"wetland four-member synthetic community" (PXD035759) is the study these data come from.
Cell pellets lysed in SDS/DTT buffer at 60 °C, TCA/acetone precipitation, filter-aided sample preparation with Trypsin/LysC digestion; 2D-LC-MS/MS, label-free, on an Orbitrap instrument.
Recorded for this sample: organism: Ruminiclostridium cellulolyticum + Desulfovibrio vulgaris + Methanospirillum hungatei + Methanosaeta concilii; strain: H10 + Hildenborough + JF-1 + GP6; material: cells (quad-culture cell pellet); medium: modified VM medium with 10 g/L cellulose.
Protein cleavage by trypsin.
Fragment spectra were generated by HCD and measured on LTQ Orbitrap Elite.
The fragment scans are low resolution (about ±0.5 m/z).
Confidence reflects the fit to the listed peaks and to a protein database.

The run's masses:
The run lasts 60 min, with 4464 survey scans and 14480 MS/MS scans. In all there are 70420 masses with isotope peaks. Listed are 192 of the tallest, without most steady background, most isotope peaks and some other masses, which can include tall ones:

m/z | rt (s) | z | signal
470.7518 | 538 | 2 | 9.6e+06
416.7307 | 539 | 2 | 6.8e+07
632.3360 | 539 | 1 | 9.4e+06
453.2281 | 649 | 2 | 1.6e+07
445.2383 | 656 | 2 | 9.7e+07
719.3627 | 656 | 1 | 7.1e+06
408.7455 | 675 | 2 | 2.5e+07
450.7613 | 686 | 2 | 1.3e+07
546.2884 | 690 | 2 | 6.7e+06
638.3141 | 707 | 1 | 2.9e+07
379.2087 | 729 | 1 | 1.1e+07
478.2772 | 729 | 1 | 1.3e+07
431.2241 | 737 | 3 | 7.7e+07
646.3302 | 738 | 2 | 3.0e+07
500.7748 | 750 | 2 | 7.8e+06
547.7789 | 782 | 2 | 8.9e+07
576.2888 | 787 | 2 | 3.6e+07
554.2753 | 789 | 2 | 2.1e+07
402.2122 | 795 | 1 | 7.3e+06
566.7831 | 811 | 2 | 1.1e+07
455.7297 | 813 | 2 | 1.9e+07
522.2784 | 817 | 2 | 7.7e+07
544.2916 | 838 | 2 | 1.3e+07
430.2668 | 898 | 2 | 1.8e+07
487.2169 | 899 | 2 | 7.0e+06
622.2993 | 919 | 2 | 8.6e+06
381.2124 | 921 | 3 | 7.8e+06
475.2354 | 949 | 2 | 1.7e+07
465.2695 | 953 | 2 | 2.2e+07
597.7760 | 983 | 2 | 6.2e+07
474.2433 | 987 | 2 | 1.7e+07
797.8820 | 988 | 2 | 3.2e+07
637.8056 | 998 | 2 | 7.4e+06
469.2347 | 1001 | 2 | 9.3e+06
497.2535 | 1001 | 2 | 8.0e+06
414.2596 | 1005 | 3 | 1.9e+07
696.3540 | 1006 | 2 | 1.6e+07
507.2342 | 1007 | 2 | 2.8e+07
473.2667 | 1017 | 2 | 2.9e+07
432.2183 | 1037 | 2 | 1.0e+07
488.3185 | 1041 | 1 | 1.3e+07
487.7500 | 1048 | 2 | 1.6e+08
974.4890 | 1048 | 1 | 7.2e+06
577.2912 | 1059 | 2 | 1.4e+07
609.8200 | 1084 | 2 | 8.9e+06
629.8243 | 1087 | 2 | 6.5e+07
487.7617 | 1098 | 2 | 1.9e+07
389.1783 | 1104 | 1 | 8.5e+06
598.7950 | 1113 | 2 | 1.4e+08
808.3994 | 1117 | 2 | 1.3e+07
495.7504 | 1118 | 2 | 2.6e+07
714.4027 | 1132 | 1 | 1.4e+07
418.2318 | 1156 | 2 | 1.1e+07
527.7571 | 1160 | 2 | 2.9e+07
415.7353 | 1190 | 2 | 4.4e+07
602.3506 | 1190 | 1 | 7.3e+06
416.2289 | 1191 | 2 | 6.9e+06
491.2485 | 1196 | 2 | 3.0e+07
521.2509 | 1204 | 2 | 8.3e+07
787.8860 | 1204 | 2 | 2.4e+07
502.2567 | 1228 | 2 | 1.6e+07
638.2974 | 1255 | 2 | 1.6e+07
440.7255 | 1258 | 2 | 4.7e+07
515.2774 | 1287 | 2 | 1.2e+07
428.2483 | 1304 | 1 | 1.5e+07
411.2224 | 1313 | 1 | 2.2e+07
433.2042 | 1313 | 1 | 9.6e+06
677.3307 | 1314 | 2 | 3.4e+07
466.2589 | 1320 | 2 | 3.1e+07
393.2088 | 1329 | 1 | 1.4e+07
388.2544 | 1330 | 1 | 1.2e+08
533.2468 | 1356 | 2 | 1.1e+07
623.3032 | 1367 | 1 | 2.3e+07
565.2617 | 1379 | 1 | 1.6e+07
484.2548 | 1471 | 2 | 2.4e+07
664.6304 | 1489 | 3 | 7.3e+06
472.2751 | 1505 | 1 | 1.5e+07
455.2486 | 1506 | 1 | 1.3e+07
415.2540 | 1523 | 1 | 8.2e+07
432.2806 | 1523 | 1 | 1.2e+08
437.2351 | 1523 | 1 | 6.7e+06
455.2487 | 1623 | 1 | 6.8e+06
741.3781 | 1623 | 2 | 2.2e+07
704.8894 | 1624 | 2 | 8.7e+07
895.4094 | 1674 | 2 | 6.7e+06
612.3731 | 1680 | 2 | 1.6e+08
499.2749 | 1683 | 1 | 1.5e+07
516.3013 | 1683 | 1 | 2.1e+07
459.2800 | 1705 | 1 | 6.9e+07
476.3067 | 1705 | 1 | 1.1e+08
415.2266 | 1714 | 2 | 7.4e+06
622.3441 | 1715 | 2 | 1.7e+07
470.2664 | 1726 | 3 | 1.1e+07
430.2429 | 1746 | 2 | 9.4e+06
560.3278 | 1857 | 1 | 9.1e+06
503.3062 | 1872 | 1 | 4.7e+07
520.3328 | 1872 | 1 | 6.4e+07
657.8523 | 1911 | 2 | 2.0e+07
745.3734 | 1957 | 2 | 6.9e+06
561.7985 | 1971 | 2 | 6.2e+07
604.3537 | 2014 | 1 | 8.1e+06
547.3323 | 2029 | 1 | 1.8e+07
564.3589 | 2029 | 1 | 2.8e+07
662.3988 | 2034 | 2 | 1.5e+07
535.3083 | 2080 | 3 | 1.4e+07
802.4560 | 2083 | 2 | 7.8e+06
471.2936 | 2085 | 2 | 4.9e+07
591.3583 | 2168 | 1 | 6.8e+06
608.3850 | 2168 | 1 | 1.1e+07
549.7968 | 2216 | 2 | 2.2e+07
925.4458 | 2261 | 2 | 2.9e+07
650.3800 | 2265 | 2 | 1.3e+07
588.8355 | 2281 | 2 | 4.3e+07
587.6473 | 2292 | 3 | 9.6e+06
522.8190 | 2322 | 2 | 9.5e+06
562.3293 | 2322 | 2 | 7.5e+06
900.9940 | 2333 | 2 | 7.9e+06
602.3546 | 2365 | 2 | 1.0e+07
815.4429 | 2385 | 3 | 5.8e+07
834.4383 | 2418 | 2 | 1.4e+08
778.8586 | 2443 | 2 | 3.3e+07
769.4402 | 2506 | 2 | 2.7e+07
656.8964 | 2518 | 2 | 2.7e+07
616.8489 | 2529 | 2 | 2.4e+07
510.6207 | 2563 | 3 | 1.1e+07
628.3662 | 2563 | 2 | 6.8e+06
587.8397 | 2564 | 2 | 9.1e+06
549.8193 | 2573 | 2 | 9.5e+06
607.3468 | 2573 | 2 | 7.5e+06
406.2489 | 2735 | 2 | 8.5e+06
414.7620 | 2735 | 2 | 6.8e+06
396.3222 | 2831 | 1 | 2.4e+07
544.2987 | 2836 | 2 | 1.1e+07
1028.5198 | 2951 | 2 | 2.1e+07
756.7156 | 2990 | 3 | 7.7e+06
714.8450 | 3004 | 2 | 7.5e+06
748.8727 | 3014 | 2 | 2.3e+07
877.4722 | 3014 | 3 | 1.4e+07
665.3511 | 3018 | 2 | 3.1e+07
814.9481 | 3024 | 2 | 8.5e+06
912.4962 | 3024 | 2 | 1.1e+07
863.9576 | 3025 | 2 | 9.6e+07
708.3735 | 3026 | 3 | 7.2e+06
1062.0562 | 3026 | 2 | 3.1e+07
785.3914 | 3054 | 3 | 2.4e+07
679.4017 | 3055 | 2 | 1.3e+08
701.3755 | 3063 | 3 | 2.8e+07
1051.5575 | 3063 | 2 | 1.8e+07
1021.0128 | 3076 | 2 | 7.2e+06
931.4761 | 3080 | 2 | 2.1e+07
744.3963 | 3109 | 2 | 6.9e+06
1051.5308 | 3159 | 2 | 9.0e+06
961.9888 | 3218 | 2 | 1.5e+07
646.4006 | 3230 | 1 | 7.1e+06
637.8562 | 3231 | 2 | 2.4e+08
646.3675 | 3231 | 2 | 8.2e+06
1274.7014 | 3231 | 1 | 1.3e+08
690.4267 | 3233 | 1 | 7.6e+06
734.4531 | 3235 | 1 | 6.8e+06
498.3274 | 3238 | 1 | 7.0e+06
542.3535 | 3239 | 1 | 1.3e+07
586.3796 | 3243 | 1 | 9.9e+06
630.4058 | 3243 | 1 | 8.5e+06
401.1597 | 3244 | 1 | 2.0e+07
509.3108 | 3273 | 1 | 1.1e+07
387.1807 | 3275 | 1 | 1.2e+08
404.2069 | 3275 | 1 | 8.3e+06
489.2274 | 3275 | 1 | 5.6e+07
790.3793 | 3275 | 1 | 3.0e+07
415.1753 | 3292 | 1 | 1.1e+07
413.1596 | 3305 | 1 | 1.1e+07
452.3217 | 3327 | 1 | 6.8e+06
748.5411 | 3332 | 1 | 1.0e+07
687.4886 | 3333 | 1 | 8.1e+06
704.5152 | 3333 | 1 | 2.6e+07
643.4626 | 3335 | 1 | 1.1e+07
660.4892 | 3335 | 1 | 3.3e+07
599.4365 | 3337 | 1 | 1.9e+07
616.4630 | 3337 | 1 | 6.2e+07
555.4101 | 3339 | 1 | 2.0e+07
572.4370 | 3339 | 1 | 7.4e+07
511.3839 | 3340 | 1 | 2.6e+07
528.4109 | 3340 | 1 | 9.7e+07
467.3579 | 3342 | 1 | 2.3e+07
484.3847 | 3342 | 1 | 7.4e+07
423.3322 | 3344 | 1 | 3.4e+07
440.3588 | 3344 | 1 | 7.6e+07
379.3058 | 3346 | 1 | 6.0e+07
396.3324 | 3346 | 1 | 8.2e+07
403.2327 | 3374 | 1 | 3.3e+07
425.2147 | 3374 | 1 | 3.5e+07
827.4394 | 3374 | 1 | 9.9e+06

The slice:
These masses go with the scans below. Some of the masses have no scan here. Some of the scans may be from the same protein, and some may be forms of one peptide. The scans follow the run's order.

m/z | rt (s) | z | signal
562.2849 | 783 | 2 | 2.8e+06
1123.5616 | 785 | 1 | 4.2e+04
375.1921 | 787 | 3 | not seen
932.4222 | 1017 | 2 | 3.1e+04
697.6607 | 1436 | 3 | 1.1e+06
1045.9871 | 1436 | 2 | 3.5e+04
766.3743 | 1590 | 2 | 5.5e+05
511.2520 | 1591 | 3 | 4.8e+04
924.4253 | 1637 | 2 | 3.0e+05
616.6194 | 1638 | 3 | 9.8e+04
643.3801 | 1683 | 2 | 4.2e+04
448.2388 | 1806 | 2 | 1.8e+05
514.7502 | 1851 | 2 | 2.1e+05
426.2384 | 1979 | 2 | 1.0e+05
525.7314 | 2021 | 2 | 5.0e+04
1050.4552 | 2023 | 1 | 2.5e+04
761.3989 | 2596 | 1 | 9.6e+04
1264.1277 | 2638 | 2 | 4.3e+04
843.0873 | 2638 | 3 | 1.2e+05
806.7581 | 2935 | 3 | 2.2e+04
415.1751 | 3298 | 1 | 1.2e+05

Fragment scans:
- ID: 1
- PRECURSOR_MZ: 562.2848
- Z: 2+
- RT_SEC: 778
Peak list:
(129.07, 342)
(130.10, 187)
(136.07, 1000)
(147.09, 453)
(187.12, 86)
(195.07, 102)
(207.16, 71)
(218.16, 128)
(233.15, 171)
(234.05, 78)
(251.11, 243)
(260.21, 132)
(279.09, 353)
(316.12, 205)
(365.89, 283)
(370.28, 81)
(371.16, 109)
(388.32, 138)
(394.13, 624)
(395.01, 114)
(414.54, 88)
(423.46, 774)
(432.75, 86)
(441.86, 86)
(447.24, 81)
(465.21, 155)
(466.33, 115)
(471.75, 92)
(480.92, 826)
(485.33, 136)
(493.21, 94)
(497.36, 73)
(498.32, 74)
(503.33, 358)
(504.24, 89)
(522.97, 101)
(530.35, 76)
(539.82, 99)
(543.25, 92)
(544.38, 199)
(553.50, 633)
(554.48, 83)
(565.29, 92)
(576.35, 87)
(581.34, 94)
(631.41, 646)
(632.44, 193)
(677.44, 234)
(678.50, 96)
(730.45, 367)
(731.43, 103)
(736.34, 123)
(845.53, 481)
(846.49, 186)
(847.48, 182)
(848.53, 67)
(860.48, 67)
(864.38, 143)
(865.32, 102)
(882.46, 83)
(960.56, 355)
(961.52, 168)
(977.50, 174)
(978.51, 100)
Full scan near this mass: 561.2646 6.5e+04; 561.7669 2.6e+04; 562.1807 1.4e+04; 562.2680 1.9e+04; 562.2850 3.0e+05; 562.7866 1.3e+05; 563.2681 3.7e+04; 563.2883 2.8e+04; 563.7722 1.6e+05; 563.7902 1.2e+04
Fragment ions: 147.09 (y1); 260.21 (y2); 388.32 (y3); 503.33 (y4); 631.41 (y5); 730.45 (y6); 365.89 (y6 2+); 845.53 (y7); 423.46 (y7 2+); 960.56 (y8); 480.92 (y8 2+); 279.09 (b2); 394.13 (b3); 493.21 (b4); 736.34 (b6); 864.38 (b7); 977.50 (b8); 129.07 (y1-H2O); 370.28 (y3-H2O); 485.33 (y4-H2O); 251.11 (a2); 465.21 (a4); 553.50 (precursor-H2O 2+); 395.01 (b3 13C); 504.24 (y4 13C); 632.44 (y5 13C); 731.43 (y6 13C); 846.49 (y7 13C); 865.32 (b7 13C); 961.52 (y8 13C); 978.51 (b8 13C)
First choice: YDDVKDQIK
Certainty: almost certain
From: peptidylprolyl isomerase (Ccel_3089, B8I055)

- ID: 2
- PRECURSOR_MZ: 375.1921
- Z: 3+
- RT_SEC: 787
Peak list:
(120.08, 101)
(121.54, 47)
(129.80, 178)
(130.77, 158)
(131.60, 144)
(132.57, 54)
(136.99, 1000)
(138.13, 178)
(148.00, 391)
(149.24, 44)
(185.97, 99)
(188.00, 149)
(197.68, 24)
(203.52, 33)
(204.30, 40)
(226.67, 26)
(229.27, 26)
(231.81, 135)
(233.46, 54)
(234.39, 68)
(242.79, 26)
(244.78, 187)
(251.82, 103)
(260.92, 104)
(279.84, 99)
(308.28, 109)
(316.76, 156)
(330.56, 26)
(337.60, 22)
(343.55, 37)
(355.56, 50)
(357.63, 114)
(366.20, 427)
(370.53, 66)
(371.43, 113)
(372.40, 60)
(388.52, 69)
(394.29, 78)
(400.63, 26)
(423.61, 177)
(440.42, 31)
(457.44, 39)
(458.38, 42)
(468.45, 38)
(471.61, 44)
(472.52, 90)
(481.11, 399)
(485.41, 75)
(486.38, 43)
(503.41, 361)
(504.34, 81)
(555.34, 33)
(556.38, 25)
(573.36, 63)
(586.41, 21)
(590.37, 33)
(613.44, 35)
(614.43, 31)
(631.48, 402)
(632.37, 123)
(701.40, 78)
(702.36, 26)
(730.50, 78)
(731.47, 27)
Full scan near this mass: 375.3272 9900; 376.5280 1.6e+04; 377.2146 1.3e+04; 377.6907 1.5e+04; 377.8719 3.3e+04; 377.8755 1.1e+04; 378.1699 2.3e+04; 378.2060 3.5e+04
Same neutral mass as scan 1, in a different charge state and at about the same time. The peaks in common include scan 1's y4, y5, y6 and y8 2+.
Fragment ions: 503.41 (y4); 631.48 (y5); 730.50 (y6); 481.11 (y8 2+); 366.20 (a3 or y6 2+); 423.61 (y7 2+ or b7-H2O 2+); 504.34 (y4 13C); 632.37 (y5 13C); 731.47 (y6 13C)
First choice: YDDVKDQIK
Certainty: almost certain
From: peptidylprolyl isomerase (Ccel_3089, B8I055)

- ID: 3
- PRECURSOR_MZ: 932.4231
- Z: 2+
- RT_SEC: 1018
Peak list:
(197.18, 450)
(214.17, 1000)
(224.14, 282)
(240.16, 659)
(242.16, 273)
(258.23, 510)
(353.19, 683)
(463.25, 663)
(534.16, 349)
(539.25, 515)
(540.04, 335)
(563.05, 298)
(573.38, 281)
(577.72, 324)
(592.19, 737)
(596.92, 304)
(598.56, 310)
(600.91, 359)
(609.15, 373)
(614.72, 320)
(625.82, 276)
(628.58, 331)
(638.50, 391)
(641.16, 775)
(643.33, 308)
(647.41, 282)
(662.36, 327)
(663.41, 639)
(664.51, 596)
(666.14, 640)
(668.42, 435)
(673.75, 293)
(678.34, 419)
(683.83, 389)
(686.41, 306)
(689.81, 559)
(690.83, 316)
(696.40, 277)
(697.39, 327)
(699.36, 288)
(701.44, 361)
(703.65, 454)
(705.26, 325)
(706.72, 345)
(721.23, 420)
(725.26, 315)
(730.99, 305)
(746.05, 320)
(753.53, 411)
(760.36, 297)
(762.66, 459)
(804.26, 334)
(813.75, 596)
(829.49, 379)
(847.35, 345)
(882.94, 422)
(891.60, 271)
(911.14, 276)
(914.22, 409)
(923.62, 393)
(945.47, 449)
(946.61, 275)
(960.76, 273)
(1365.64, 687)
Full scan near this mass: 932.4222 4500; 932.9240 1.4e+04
Fragment ions: 463.25 (y4); 592.19 (y5); 663.41 (y6); 847.35 (y8); 1365.64 (y13); 242.16 (b2); 224.14 (b2-H2O); 353.19 (b3-NH3); 539.25 (b5-NH3); 214.17 (a2); 923.62 (precursor-H2O 2+)
First choice: QIQEGADM[+15.9949]QALAEKNSD
Certainty: highly likely
From: peptidylprolyl isomerase (Ccel_3089, B8I055)

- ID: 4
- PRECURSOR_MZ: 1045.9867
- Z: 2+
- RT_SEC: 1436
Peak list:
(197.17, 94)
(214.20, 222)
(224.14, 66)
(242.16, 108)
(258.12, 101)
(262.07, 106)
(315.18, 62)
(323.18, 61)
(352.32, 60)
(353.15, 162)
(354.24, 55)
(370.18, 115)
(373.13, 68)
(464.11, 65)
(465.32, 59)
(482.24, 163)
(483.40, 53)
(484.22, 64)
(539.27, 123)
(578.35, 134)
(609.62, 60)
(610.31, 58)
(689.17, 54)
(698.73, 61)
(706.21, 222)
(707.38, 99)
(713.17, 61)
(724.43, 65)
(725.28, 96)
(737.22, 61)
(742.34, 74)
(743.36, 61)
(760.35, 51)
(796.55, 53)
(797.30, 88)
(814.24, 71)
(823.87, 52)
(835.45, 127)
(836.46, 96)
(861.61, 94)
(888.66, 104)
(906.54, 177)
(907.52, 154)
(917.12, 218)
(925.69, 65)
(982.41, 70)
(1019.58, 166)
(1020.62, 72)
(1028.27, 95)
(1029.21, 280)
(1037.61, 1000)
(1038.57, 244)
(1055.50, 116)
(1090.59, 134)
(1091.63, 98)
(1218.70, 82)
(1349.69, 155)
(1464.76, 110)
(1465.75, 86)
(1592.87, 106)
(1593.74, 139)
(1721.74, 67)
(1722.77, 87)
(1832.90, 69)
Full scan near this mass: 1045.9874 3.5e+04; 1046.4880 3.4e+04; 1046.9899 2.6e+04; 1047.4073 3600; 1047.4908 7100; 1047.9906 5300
Fragment ions: 262.07 (y2); 464.11 (y4); 578.35 (y5); 706.21 (y6); 835.45 (y7); 906.54 (y8); 1019.58 (y9); 1090.59 (y10); 1218.70 (y11); 1349.69 (y12); 1464.76 (y13); 1592.87 (y15); 1721.74 (y16); 861.61 (y16 2+); 925.69 (y17 2+); 242.16 (b2); 370.18 (b3); 742.34 (b7); 1832.90 (y17-NH3); 224.14 (b2-H2O); 352.32 (b3-H2O); 353.15 (b3-NH3); 482.24 (b4-NH3); 539.27 (b5-NH3); 610.31 (b6-NH3); 724.43 (b7-H2O); 725.28 (b7-NH3); 1055.50 (b10-NH3); 214.20 (a2); 354.24 (b3-NH3 13C); 483.40 (b4-NH3 13C); 707.38 (y6 13C); 1020.62 (y9 13C); 1091.63 (y10 13C); 1465.75 (y13 13C); 1722.77 (y16 13C)
First choice: QIQEGADMQALAEKNSDDK
Certainty: almost certain
From: peptidylprolyl isomerase (Ccel_3089, B8I055)

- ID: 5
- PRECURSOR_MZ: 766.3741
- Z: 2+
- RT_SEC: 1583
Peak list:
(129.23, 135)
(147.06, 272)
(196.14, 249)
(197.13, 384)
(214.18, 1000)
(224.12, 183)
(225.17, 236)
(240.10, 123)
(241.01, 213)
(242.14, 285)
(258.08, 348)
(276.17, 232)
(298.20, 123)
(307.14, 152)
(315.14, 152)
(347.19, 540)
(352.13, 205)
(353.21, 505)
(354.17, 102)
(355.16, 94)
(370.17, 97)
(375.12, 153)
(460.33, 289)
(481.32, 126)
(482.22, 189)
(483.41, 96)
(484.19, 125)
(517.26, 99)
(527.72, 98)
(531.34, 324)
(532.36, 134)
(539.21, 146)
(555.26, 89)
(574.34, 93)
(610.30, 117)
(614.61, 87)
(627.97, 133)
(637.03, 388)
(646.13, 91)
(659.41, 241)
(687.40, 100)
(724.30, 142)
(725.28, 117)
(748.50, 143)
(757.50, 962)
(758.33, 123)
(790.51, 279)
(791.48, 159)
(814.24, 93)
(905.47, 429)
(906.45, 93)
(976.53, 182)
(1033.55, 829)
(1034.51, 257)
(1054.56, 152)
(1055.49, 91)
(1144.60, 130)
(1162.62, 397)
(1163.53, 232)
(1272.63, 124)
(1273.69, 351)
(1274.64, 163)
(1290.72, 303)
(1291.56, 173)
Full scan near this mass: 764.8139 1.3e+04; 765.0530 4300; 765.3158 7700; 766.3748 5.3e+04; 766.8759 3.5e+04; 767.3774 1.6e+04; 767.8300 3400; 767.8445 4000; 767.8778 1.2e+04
Relative to scan 4, this peptide measures about 559.23 Da lighter. Recurring here: scan 4's b2 and b3. Shifted by that mass: scan 4's y6 to 147.06 (y1 here), y7 to 276.17 (y2 here), y8 to 347.19 (y3 here), y9 to 460.33 (y4 here), y10 to 531.34 (y5 here).
Fragment ions: 147.06 (y1); 276.17 (y2); 347.19 (y3); 460.33 (y4); 531.34 (y5); 659.41 (y6); 790.51 (y7); 905.47 (y8); 976.53 (y9); 1033.55 (y10); 517.26 (y10 2+); 1162.62 (y11); 1290.72 (y12); 646.13 (y12 2+); 242.14 (b2); 370.17 (b3); 129.23 (y1-H2O); 1144.60 (y11-H2O); 1272.63 (y12-H2O); 224.12 (b2-H2O); 225.17 (b2-NH3); 352.13 (b3-H2O); 353.21 (b3-NH3); 481.32 (b4-H2O); 482.22 (b4-NH3); 539.21 (b5-NH3); 610.30 (b6-NH3); 724.30 (b7-H2O); 1054.56 (b10-H2O); 214.18 (a2); 757.50 (precursor-H2O 2+); 354.17 (b3-NH3 13C); 532.36 (y5 13C); 791.48 (y7 13C); 906.45 (y8 13C); 1034.51 (y10 13C); 1163.53 (y11 13C); 1291.56 (y12 13C)
First choice: QIQEGADMQALAEK
Certainty: almost certain
From: peptidylprolyl isomerase (Ccel_3089, B8I055)

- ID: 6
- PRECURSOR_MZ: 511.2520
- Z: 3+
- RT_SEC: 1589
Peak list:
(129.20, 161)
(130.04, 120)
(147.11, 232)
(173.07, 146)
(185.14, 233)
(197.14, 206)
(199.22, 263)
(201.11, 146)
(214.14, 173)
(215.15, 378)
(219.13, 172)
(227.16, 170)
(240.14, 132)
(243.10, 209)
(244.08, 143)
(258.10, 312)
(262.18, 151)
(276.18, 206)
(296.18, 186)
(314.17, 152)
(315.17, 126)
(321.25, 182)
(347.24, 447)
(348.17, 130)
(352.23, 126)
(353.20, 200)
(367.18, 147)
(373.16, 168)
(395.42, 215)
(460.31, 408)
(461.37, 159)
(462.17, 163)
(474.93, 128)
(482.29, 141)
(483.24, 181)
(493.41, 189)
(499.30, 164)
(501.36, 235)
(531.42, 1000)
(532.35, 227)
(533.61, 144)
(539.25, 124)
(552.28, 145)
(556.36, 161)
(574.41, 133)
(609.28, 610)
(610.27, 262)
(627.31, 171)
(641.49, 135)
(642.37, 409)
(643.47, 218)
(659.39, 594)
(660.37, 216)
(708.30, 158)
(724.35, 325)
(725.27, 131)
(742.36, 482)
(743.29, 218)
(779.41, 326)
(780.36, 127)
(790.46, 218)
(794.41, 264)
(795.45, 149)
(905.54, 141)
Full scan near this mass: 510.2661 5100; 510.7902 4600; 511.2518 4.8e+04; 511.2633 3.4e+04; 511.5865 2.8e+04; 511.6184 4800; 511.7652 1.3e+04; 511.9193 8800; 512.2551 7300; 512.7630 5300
The same neutral mass as scan 5, in a different charge state and at about the same time. The peaks in common include that scan's y1, y2, y3, y4, y5, y6, y7 and y8.
Fragment ions: 147.11 (y1); 276.18 (y2); 347.24 (y3); 460.31 (y4); 531.42 (y5); 659.39 (y6); 790.46 (y7); 905.54 (y8); 499.30 (b4); 556.36 (b5); 627.31 (b6); 742.36 (b7); 501.36 (b9 2+); 642.37 (y6-NH3); 352.23 (b3-H2O); 353.20 (b3-NH3); 482.29 (b4-NH3); 539.25 (b5-NH3); 609.28 (b6-H2O); 724.35 (b7-H2O); 214.14 (a2); 461.37 (y4 13C); 532.35 (y5 13C); 643.47 (y6-NH3 13C); 660.37 (y6 13C); 725.27 (b7-H2O 13C); 743.29 (b7 13C)
First choice: QIQEGADMQALAEK
Certainty: almost certain
From: peptidylprolyl isomerase (Ccel_3089, B8I055)

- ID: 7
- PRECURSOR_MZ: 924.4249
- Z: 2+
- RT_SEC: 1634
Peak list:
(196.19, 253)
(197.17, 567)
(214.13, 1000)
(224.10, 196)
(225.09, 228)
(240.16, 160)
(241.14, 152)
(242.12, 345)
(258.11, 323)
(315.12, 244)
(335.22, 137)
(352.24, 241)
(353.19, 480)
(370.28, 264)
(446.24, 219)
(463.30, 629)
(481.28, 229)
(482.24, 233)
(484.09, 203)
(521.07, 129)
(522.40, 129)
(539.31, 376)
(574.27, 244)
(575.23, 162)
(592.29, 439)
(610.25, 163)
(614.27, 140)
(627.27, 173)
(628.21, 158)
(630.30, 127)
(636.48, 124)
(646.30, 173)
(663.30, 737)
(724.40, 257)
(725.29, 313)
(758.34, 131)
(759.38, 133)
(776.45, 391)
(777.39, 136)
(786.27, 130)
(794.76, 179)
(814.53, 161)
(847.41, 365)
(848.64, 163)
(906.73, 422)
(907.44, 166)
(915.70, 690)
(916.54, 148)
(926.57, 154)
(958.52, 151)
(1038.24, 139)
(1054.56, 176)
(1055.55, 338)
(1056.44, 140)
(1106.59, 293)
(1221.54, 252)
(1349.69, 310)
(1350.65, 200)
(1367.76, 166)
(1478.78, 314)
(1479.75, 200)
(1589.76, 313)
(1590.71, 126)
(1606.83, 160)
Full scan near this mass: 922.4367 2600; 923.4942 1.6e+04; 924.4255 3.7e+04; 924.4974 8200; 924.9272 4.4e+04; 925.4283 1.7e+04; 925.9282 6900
Against scan 3, the neutral mass is about 16.00 Da lighter. Shared peaks include scan 3's b2, y4, y5, y6 and y8. Moved by the same mass: that scan's y13 to 1349.69.
Fragment ions: 335.22 (y3); 463.30 (y4); 592.29 (y5); 663.30 (y6); 776.45 (y7); 847.41 (y8); 1106.59 (y10); 1221.54 (y11); 1349.69 (y13); 1478.78 (y14); 1606.83 (y15); 242.12 (b2); 370.28 (b3); 627.27 (b6); 814.53 (b15 2+); 446.24 (y4-NH3); 574.27 (y5-H2O); 646.30 (y6-NH3); 758.34 (y7-H2O); 759.38 (y7-NH3); 958.52 (y9-NH3); 1589.76 (y15-NH3); 225.09 (b2-NH3); 352.24 (b3-H2O); 353.19 (b3-NH3); 481.28 (b4-H2O); 482.24 (b4-NH3); 539.31 (b5-NH3); 610.25 (b6-NH3); 724.40 (b7-H2O); 725.29 (b7-NH3); 1054.56 (b10-H2O); 1055.55 (b10-NH3); 1367.76 (b13-H2O); 214.13 (a2); 915.70 (precursor-H2O 2+); 777.39 (y7 13C); 1056.44 (b10-NH3 13C); 1350.65 (y13 13C); 1479.75 (y14 13C); 1590.71 (y15-NH3 13C)
First choice: QIQEGADMQALAEKNSD
Certainty: almost certain
From: peptidylprolyl isomerase (Ccel_3089, B8I055)

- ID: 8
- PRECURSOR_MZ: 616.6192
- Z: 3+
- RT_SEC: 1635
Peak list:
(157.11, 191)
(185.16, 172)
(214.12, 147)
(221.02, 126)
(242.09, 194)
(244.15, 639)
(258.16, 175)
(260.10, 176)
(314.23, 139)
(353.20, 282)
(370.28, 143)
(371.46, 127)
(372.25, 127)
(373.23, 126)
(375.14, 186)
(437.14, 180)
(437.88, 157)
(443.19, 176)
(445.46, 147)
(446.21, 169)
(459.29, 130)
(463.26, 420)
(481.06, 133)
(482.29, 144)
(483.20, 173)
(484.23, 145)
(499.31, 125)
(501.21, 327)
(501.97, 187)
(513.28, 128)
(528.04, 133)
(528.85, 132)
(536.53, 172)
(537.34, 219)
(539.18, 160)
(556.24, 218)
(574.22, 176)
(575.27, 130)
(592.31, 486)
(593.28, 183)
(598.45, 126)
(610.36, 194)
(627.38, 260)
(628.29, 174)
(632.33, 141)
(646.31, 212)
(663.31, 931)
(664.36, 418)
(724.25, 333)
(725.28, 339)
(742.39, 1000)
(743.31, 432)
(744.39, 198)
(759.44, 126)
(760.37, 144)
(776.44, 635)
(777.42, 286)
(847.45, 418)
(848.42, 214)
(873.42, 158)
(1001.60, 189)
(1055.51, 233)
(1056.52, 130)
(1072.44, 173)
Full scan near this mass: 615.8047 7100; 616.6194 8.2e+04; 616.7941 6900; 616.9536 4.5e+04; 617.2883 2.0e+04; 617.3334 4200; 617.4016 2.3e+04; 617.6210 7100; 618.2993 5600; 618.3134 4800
The same neutral mass as scan 7, at another charge and at about the same time. The peaks in common include that scan's b2, b3, b6, y4, y5, y6, y7 and y8.
Fragment ions: 221.02 (y2); 463.26 (y4); 592.31 (y5); 663.31 (y6); 776.44 (y7); 847.45 (y8); 242.09 (b2); 370.28 (b3); 499.31 (b4); 556.24 (b5); 627.38 (b6); 742.39 (b7); 873.42 (b8); 437.14 (b8 2+); 1001.60 (b9); 501.21 (b9 2+); 1072.44 (b10); 446.21 (y4-NH3); 646.31 (y6-NH3); 759.44 (y7-NH3); 353.20 (b3-NH3); 482.29 (b4-NH3); 610.36 (b6-NH3); 214.12 (a2); 664.36 (y6 13C); 743.31 (b7 13C); 777.42 (y7 13C); 848.42 (y8 13C)
First choice: QIQEGADMQALAEKNSD
Certainty: almost certain
From: peptidylprolyl isomerase (Ccel_3089, B8I055)

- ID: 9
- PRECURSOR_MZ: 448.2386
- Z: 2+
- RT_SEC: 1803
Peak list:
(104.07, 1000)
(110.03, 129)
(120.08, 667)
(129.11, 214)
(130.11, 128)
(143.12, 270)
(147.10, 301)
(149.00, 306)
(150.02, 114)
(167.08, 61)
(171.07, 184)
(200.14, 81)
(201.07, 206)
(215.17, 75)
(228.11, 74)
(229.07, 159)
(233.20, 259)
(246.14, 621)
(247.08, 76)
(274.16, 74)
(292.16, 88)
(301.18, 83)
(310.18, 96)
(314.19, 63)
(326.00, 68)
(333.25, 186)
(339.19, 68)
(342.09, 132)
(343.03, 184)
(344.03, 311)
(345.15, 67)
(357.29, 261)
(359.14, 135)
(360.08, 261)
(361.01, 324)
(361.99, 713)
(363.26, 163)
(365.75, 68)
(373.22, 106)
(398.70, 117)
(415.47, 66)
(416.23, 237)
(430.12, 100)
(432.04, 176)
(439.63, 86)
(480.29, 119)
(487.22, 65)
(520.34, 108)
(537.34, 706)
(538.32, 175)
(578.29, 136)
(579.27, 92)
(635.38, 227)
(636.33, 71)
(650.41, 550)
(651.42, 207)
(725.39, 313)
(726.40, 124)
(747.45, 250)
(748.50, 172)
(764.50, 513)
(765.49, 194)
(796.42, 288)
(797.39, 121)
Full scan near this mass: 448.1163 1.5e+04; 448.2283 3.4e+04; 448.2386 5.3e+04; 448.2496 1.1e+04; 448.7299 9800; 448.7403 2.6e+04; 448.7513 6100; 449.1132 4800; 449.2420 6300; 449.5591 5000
Fragment ions: 147.10 (y1); 333.25 (y3); 480.29 (y4); 537.34 (y5); 650.41 (y6); 764.50 (y7); 359.14 (b3); 416.23 (b4); 129.11 (y1-H2O); 520.34 (y5-NH3); 747.45 (y7-NH3); 228.11 (b2-H2O); 229.07 (b2-NH3); 342.09 (b3-NH3); 246.14 (b2 or y2); 120.08 (immonium F); 538.32 (y5 13C); 651.42 (y6 13C); 765.49 (y7 13C)
First choice: MNIGFSVK
Certainty: almost certain
From: Pyrrolo-quinoline quinone (Ccel_2464, B8I628)

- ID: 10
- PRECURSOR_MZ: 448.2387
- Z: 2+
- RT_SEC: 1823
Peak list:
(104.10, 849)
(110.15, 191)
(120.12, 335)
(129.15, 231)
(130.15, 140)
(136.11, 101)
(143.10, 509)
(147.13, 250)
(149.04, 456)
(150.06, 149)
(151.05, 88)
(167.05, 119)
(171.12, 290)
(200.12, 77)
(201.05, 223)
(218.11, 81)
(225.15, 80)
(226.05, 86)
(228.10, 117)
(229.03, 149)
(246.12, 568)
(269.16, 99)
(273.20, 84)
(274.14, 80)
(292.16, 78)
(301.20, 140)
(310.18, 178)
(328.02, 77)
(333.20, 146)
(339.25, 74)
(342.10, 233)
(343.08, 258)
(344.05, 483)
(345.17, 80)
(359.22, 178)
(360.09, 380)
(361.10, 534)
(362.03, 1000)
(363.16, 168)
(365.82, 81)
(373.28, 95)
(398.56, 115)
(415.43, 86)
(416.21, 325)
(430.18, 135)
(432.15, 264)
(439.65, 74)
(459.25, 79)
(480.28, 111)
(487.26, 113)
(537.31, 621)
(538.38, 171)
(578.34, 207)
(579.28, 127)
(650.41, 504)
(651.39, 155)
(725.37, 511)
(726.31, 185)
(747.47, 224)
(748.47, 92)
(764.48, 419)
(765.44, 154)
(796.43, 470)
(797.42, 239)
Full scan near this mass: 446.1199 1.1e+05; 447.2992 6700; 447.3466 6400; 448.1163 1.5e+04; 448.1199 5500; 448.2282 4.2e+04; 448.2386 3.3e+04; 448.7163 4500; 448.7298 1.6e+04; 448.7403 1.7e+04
The same precursor as scan 9 and at about the same time. Shared peaks include scan 9's b3, b4, y1, y3, y4, y5, y6 and y7.
Fragment ions: 147.13 (y1); 333.20 (y3); 480.28 (y4); 537.31 (y5); 269.16 (y5 2+); 650.41 (y6); 764.48 (y7); 359.22 (b3); 416.21 (b4); 129.15 (y1-H2O); 228.10 (b2-H2O); 229.03 (b2-NH3); 342.10 (b3-NH3); 218.11 (a2); 246.12 (b2 or y2); 120.12 (immonium F); 538.38 (y5 13C); 651.39 (y6 13C); 765.44 (y7 13C)
First choice: MNIGFSVK
Certainty: almost certain
From: Pyrrolo-quinoline quinone (Ccel_2464, B8I628)

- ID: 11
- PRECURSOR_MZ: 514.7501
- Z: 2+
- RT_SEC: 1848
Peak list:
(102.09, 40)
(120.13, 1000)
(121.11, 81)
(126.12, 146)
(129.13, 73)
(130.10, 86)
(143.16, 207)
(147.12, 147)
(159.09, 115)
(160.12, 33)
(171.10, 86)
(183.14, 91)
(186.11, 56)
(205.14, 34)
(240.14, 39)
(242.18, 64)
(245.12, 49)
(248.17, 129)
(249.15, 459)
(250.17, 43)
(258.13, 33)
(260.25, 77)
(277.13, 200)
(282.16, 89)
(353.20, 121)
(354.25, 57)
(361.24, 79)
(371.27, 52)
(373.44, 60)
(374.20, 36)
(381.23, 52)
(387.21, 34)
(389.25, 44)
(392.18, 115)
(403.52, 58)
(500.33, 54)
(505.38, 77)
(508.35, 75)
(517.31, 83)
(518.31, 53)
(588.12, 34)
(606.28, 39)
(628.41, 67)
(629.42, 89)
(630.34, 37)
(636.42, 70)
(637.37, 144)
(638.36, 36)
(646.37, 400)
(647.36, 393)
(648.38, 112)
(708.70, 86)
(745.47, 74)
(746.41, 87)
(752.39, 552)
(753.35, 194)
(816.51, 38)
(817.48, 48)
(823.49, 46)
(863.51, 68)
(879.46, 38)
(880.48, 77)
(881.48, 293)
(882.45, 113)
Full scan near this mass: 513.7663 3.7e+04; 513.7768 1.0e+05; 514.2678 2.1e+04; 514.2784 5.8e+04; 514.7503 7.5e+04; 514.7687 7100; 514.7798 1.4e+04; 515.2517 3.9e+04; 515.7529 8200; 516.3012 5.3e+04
Fragment ions: 147.12 (y1); 248.17 (y2); 361.24 (y3); 508.35 (y4); 637.37 (y5); 752.39 (y6); 881.48 (y7); 277.13 (b2); 392.18 (b3); 882.45 (b7); 129.13 (y1-H2O); 130.10 (y1-NH3); 863.51 (y7-H2O); 249.15 (a2); 638.36 (y5 13C); 753.35 (y6 13C)
First choice: FEDEFLTK
Certainty: almost certain
From: peptidylprolyl isomerase (Ccel_3089, B8I055)

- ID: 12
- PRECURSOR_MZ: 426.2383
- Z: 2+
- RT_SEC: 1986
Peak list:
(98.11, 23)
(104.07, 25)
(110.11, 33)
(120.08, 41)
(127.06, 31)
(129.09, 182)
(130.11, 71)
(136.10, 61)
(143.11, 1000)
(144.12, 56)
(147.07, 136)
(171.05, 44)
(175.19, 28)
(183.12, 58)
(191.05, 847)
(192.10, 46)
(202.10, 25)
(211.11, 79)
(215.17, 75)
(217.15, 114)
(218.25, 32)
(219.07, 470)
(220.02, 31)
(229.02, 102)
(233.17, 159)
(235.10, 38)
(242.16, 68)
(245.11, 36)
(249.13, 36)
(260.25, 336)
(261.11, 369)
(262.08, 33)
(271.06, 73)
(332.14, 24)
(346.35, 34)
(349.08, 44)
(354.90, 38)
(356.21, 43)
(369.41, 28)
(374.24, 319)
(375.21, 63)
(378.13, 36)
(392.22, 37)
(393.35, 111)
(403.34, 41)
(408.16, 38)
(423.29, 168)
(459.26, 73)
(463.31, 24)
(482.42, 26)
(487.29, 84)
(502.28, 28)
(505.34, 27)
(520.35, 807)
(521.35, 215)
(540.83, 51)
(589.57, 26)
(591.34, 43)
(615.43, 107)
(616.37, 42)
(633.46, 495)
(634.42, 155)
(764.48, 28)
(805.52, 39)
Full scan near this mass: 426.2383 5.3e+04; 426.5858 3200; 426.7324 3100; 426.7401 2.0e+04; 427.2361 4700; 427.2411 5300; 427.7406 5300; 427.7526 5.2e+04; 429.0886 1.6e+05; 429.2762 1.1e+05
Fragment ions: 147.07 (y1); 260.25 (y2); 423.29 (y3); 520.35 (y4); 261.11 (y4 2+); 633.46 (y5); 764.48 (y6); 219.07 (b2); 332.14 (b3); 129.09 (y1-H2O); 502.28 (y4-H2O); 615.43 (y5-H2O); 191.05 (a2); 104.07 (immonium M); 136.10 (immonium Y); 521.35 (y4 13C); 634.42 (y5 13C)
First choice: SMLPYLK
Certainty: almost certain
From: Transcriptional regulator, XRE family (Ccel_2793, B8I7M0)

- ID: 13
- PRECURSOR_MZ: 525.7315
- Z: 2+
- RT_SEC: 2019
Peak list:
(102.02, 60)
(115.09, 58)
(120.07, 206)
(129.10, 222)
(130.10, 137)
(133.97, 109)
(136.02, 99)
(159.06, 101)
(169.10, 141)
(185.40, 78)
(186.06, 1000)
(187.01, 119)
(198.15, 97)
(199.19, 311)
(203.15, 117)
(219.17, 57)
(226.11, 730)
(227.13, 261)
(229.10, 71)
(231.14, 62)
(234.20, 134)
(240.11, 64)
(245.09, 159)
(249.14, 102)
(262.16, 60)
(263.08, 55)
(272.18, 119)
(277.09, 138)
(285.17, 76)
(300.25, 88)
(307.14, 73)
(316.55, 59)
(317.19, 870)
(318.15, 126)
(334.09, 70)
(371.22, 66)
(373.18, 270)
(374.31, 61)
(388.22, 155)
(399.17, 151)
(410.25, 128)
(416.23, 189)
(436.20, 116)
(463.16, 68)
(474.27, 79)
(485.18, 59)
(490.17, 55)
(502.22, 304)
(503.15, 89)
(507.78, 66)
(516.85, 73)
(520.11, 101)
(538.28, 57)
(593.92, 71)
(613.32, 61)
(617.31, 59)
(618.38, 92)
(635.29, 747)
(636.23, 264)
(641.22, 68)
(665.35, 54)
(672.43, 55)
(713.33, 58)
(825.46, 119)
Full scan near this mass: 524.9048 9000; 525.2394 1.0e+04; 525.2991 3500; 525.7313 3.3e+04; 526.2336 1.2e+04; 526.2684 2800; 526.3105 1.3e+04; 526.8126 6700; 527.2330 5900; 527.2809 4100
Fragment ions: 133.97 (y1); 263.08 (y2); 410.25 (y3); 538.28 (y4); 635.29 (y5); 186.06 (b2); 317.19 (b3); 416.23 (b4); 641.22 (b6); 245.09 (y2-H2O); 617.31 (y5-H2O); 169.10 (b2-NH3); 300.25 (b3-NH3); 399.17 (b4-NH3); 388.22 (a4); 613.32 (a6); 516.85 (precursor-H2O 2+); 120.07 (immonium F); 636.23 (y5 13C)
First choice: GQMVPQFED
Certainty: almost certain
From: peptidylprolyl isomerase (Ccel_3089, B8I055)

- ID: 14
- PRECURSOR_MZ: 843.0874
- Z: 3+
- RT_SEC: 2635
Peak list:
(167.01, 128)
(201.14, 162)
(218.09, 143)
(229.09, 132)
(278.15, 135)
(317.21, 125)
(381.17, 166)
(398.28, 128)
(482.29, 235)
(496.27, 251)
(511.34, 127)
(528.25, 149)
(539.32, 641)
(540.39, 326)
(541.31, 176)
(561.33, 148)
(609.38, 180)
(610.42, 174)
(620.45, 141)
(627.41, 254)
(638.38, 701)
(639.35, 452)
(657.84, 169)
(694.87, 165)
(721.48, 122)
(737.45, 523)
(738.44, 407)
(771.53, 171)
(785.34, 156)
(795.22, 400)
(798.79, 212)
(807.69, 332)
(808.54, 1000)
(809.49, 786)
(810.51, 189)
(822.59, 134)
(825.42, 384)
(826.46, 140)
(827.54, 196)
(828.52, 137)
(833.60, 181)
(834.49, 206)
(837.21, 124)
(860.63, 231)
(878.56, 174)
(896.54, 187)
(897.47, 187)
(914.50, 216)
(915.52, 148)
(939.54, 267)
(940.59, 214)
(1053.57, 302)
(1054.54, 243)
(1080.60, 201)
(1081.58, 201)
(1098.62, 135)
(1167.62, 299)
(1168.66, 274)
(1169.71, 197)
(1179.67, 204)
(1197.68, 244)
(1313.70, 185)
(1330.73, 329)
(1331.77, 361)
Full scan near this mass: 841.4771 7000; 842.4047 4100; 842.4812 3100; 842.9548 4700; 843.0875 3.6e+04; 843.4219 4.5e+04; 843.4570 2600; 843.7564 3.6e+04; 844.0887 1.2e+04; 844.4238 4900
Fragment ions: 218.09 (y2); 381.17 (y3); 482.29 (y4); 539.32 (y5); 638.38 (y6); 737.45 (y7); 808.54 (y8); 939.54 (y9); 1053.57 (y10); 1167.62 (y11); 1330.73 (y12); 807.69 (y15 2+); 201.14 (b2); 528.25 (b6); 627.41 (b7); 827.54 (b9); 914.50 (b10); 1098.62 (b12); 1197.68 (b13); 795.22 (b16 2+); 860.63 (b17 2+); 1313.70 (y12-NH3); 511.34 (b6-NH3); 609.38 (b7-H2O); 897.47 (b10-NH3); 1080.60 (b12-H2O); 1081.58 (b12-NH3); 1179.67 (b13-H2O); 837.21 (precursor-H2O 3+); 915.52 (b10 13C); 1054.54 (y10 13C); 1168.66 (y11 13C)
First choice: ISVGGNVEASPSVYNNMAVVGTYAK
Certainty: almost certain
From: Pyrrolo-quinoline quinone (Ccel_2464, B8I628)

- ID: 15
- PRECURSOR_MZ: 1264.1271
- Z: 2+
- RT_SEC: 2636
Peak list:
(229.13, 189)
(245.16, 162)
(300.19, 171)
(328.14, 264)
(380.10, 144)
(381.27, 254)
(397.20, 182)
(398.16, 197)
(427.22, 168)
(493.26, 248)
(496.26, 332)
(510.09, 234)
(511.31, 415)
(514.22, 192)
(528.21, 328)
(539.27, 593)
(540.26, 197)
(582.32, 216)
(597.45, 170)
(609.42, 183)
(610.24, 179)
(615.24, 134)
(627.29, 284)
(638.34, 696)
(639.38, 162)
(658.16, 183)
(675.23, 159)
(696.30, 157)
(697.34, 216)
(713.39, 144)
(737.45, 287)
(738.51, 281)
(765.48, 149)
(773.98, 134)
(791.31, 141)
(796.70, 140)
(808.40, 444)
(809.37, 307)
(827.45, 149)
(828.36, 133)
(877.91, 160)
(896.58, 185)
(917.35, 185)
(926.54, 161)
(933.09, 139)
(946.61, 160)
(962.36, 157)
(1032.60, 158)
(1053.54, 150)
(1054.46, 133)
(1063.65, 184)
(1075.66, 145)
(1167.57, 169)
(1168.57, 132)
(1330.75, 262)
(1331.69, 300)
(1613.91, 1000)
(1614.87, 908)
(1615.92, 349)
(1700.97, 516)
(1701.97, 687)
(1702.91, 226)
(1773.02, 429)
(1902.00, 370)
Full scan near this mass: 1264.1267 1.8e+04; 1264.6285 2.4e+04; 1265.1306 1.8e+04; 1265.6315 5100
Same neutral mass as scan 14, at another charge and at about the same time. Shared peaks include scan 14's y3, y5, y6, y7, y8, y10, y11 and y12.
Fragment ions: 381.27 (y3); 539.27 (y5); 638.34 (y6); 737.45 (y7); 808.40 (y8); 1053.54 (y10); 1167.57 (y11); 1330.75 (y12); 1613.91 (y15); 1700.97 (y16); 300.19 (b3); 528.21 (b6); 627.29 (b7); 827.45 (b9); 791.31 (y8-NH3); 510.09 (b6-H2O); 511.31 (b6-NH3); 609.42 (b7-H2O); 896.58 (b10-H2O); 540.26 (y5 13C); 639.38 (y6 13C); 1168.57 (y11 13C); 1614.87 (y15 13C)
First choice: ISVGGNVEASPSVYNNMAVVGTYAK
Certainty: almost certain
From: Pyrrolo-quinoline quinone (Ccel_2464, B8I628)

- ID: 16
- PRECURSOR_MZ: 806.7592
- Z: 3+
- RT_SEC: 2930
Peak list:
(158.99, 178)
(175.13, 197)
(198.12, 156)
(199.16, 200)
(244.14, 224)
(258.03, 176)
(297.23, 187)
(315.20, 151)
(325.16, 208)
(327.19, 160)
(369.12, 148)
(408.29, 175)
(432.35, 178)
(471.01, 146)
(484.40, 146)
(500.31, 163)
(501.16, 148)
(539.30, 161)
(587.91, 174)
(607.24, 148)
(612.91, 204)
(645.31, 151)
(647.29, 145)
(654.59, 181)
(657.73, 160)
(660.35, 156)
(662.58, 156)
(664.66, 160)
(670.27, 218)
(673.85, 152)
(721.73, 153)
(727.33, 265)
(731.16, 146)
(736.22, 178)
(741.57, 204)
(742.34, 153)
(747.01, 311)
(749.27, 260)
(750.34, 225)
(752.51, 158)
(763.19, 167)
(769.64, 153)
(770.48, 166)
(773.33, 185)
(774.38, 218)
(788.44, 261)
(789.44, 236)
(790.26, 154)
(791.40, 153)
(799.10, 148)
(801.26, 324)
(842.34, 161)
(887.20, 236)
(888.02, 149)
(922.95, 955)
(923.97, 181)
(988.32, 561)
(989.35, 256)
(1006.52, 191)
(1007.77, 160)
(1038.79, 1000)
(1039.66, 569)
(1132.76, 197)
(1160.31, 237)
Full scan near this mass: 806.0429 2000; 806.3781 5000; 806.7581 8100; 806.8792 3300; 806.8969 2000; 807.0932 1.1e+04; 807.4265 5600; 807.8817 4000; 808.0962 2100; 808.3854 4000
Fragment ions: 432.35 (y4); 587.91 (y11 2+); 887.20 (y16 2+); 922.95 (y17 2+); 988.32 (y18 2+); 1038.79 (y19 2+); 1160.31 (y22 2+); 244.14 (b3); 774.38 (b8); 325.16 (b4-H2O); 741.57 (b15-H2O 2+); 773.33 (y14 2+ or y7-H2O)
First choice: VGSVTMAQVEEIAALKM[+15.9949]PDLTAK
Certainty: almost certain
From: Large ribosomal subunit protein uL11 (rplK, P62433, Nitratidesulfovibrio vulgaris)

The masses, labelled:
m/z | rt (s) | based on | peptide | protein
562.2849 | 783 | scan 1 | YDDVKDQIK | peptidylprolyl isomerase (B8I055)
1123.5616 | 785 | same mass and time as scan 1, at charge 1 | YDDVKDQIK | peptidylprolyl isomerase (B8I055)
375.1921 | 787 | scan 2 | YDDVKDQIK | peptidylprolyl isomerase (B8I055)
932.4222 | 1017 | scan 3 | QIQEGADM[+15.9949]QALAEKNSD | peptidylprolyl isomerase (B8I055)
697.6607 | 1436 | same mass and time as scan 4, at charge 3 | QIQEGADMQALAEKNSDDK | peptidylprolyl isomerase (B8I055)
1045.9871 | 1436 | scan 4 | QIQEGADMQALAEKNSDDK | peptidylprolyl isomerase (B8I055)
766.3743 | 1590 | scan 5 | QIQEGADMQALAEK | peptidylprolyl isomerase (B8I055)
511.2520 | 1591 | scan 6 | QIQEGADMQALAEK | peptidylprolyl isomerase (B8I055)
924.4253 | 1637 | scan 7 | QIQEGADMQALAEKNSD | peptidylprolyl isomerase (B8I055)
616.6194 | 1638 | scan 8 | QIQEGADMQALAEKNSD | peptidylprolyl isomerase (B8I055)
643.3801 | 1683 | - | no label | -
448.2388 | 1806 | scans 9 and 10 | MNIGFSVK | Pyrrolo-quinoline quinone (B8I628)
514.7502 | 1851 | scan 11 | FEDEFLTK | peptidylprolyl isomerase (B8I055)
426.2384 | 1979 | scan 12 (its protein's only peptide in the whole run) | SMLPYLK | Transcriptional regulator, XRE family (B8I7M0) (rests on one peptide)
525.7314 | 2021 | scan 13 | GQMVPQFED | peptidylprolyl isomerase (B8I055)
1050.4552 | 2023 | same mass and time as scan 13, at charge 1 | GQMVPQFED | peptidylprolyl isomerase (B8I055)
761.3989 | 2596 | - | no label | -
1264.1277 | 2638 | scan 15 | ISVGGNVEASPSVYNNMAVVGTYAK | Pyrrolo-quinoline quinone (B8I628)
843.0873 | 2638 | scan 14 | ISVGGNVEASPSVYNNMAVVGTYAK | Pyrrolo-quinoline quinone (B8I628)
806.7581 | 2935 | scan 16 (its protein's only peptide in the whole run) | VGSVTMAQVEEIAALKM[+15.9949]PDLTAK | rplK (rests on one peptide)
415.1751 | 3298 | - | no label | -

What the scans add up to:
- Scans 1, 2, 3, 4, 5, 6, 7, 8, 11 and 13: 6 peptides of peptidylprolyl isomerase (Ccel_3089, B8I055). These scans cover residues 237-255, 272-280, 313-321 and 329-336 of its 363 residues.
- Scans 9, 10, 14 and 15: 2 peptides of Pyrrolo-quinoline quinone (Ccel_2464, B8I628). These scans cover residues 256-263 and 573-597 of its 605 residues.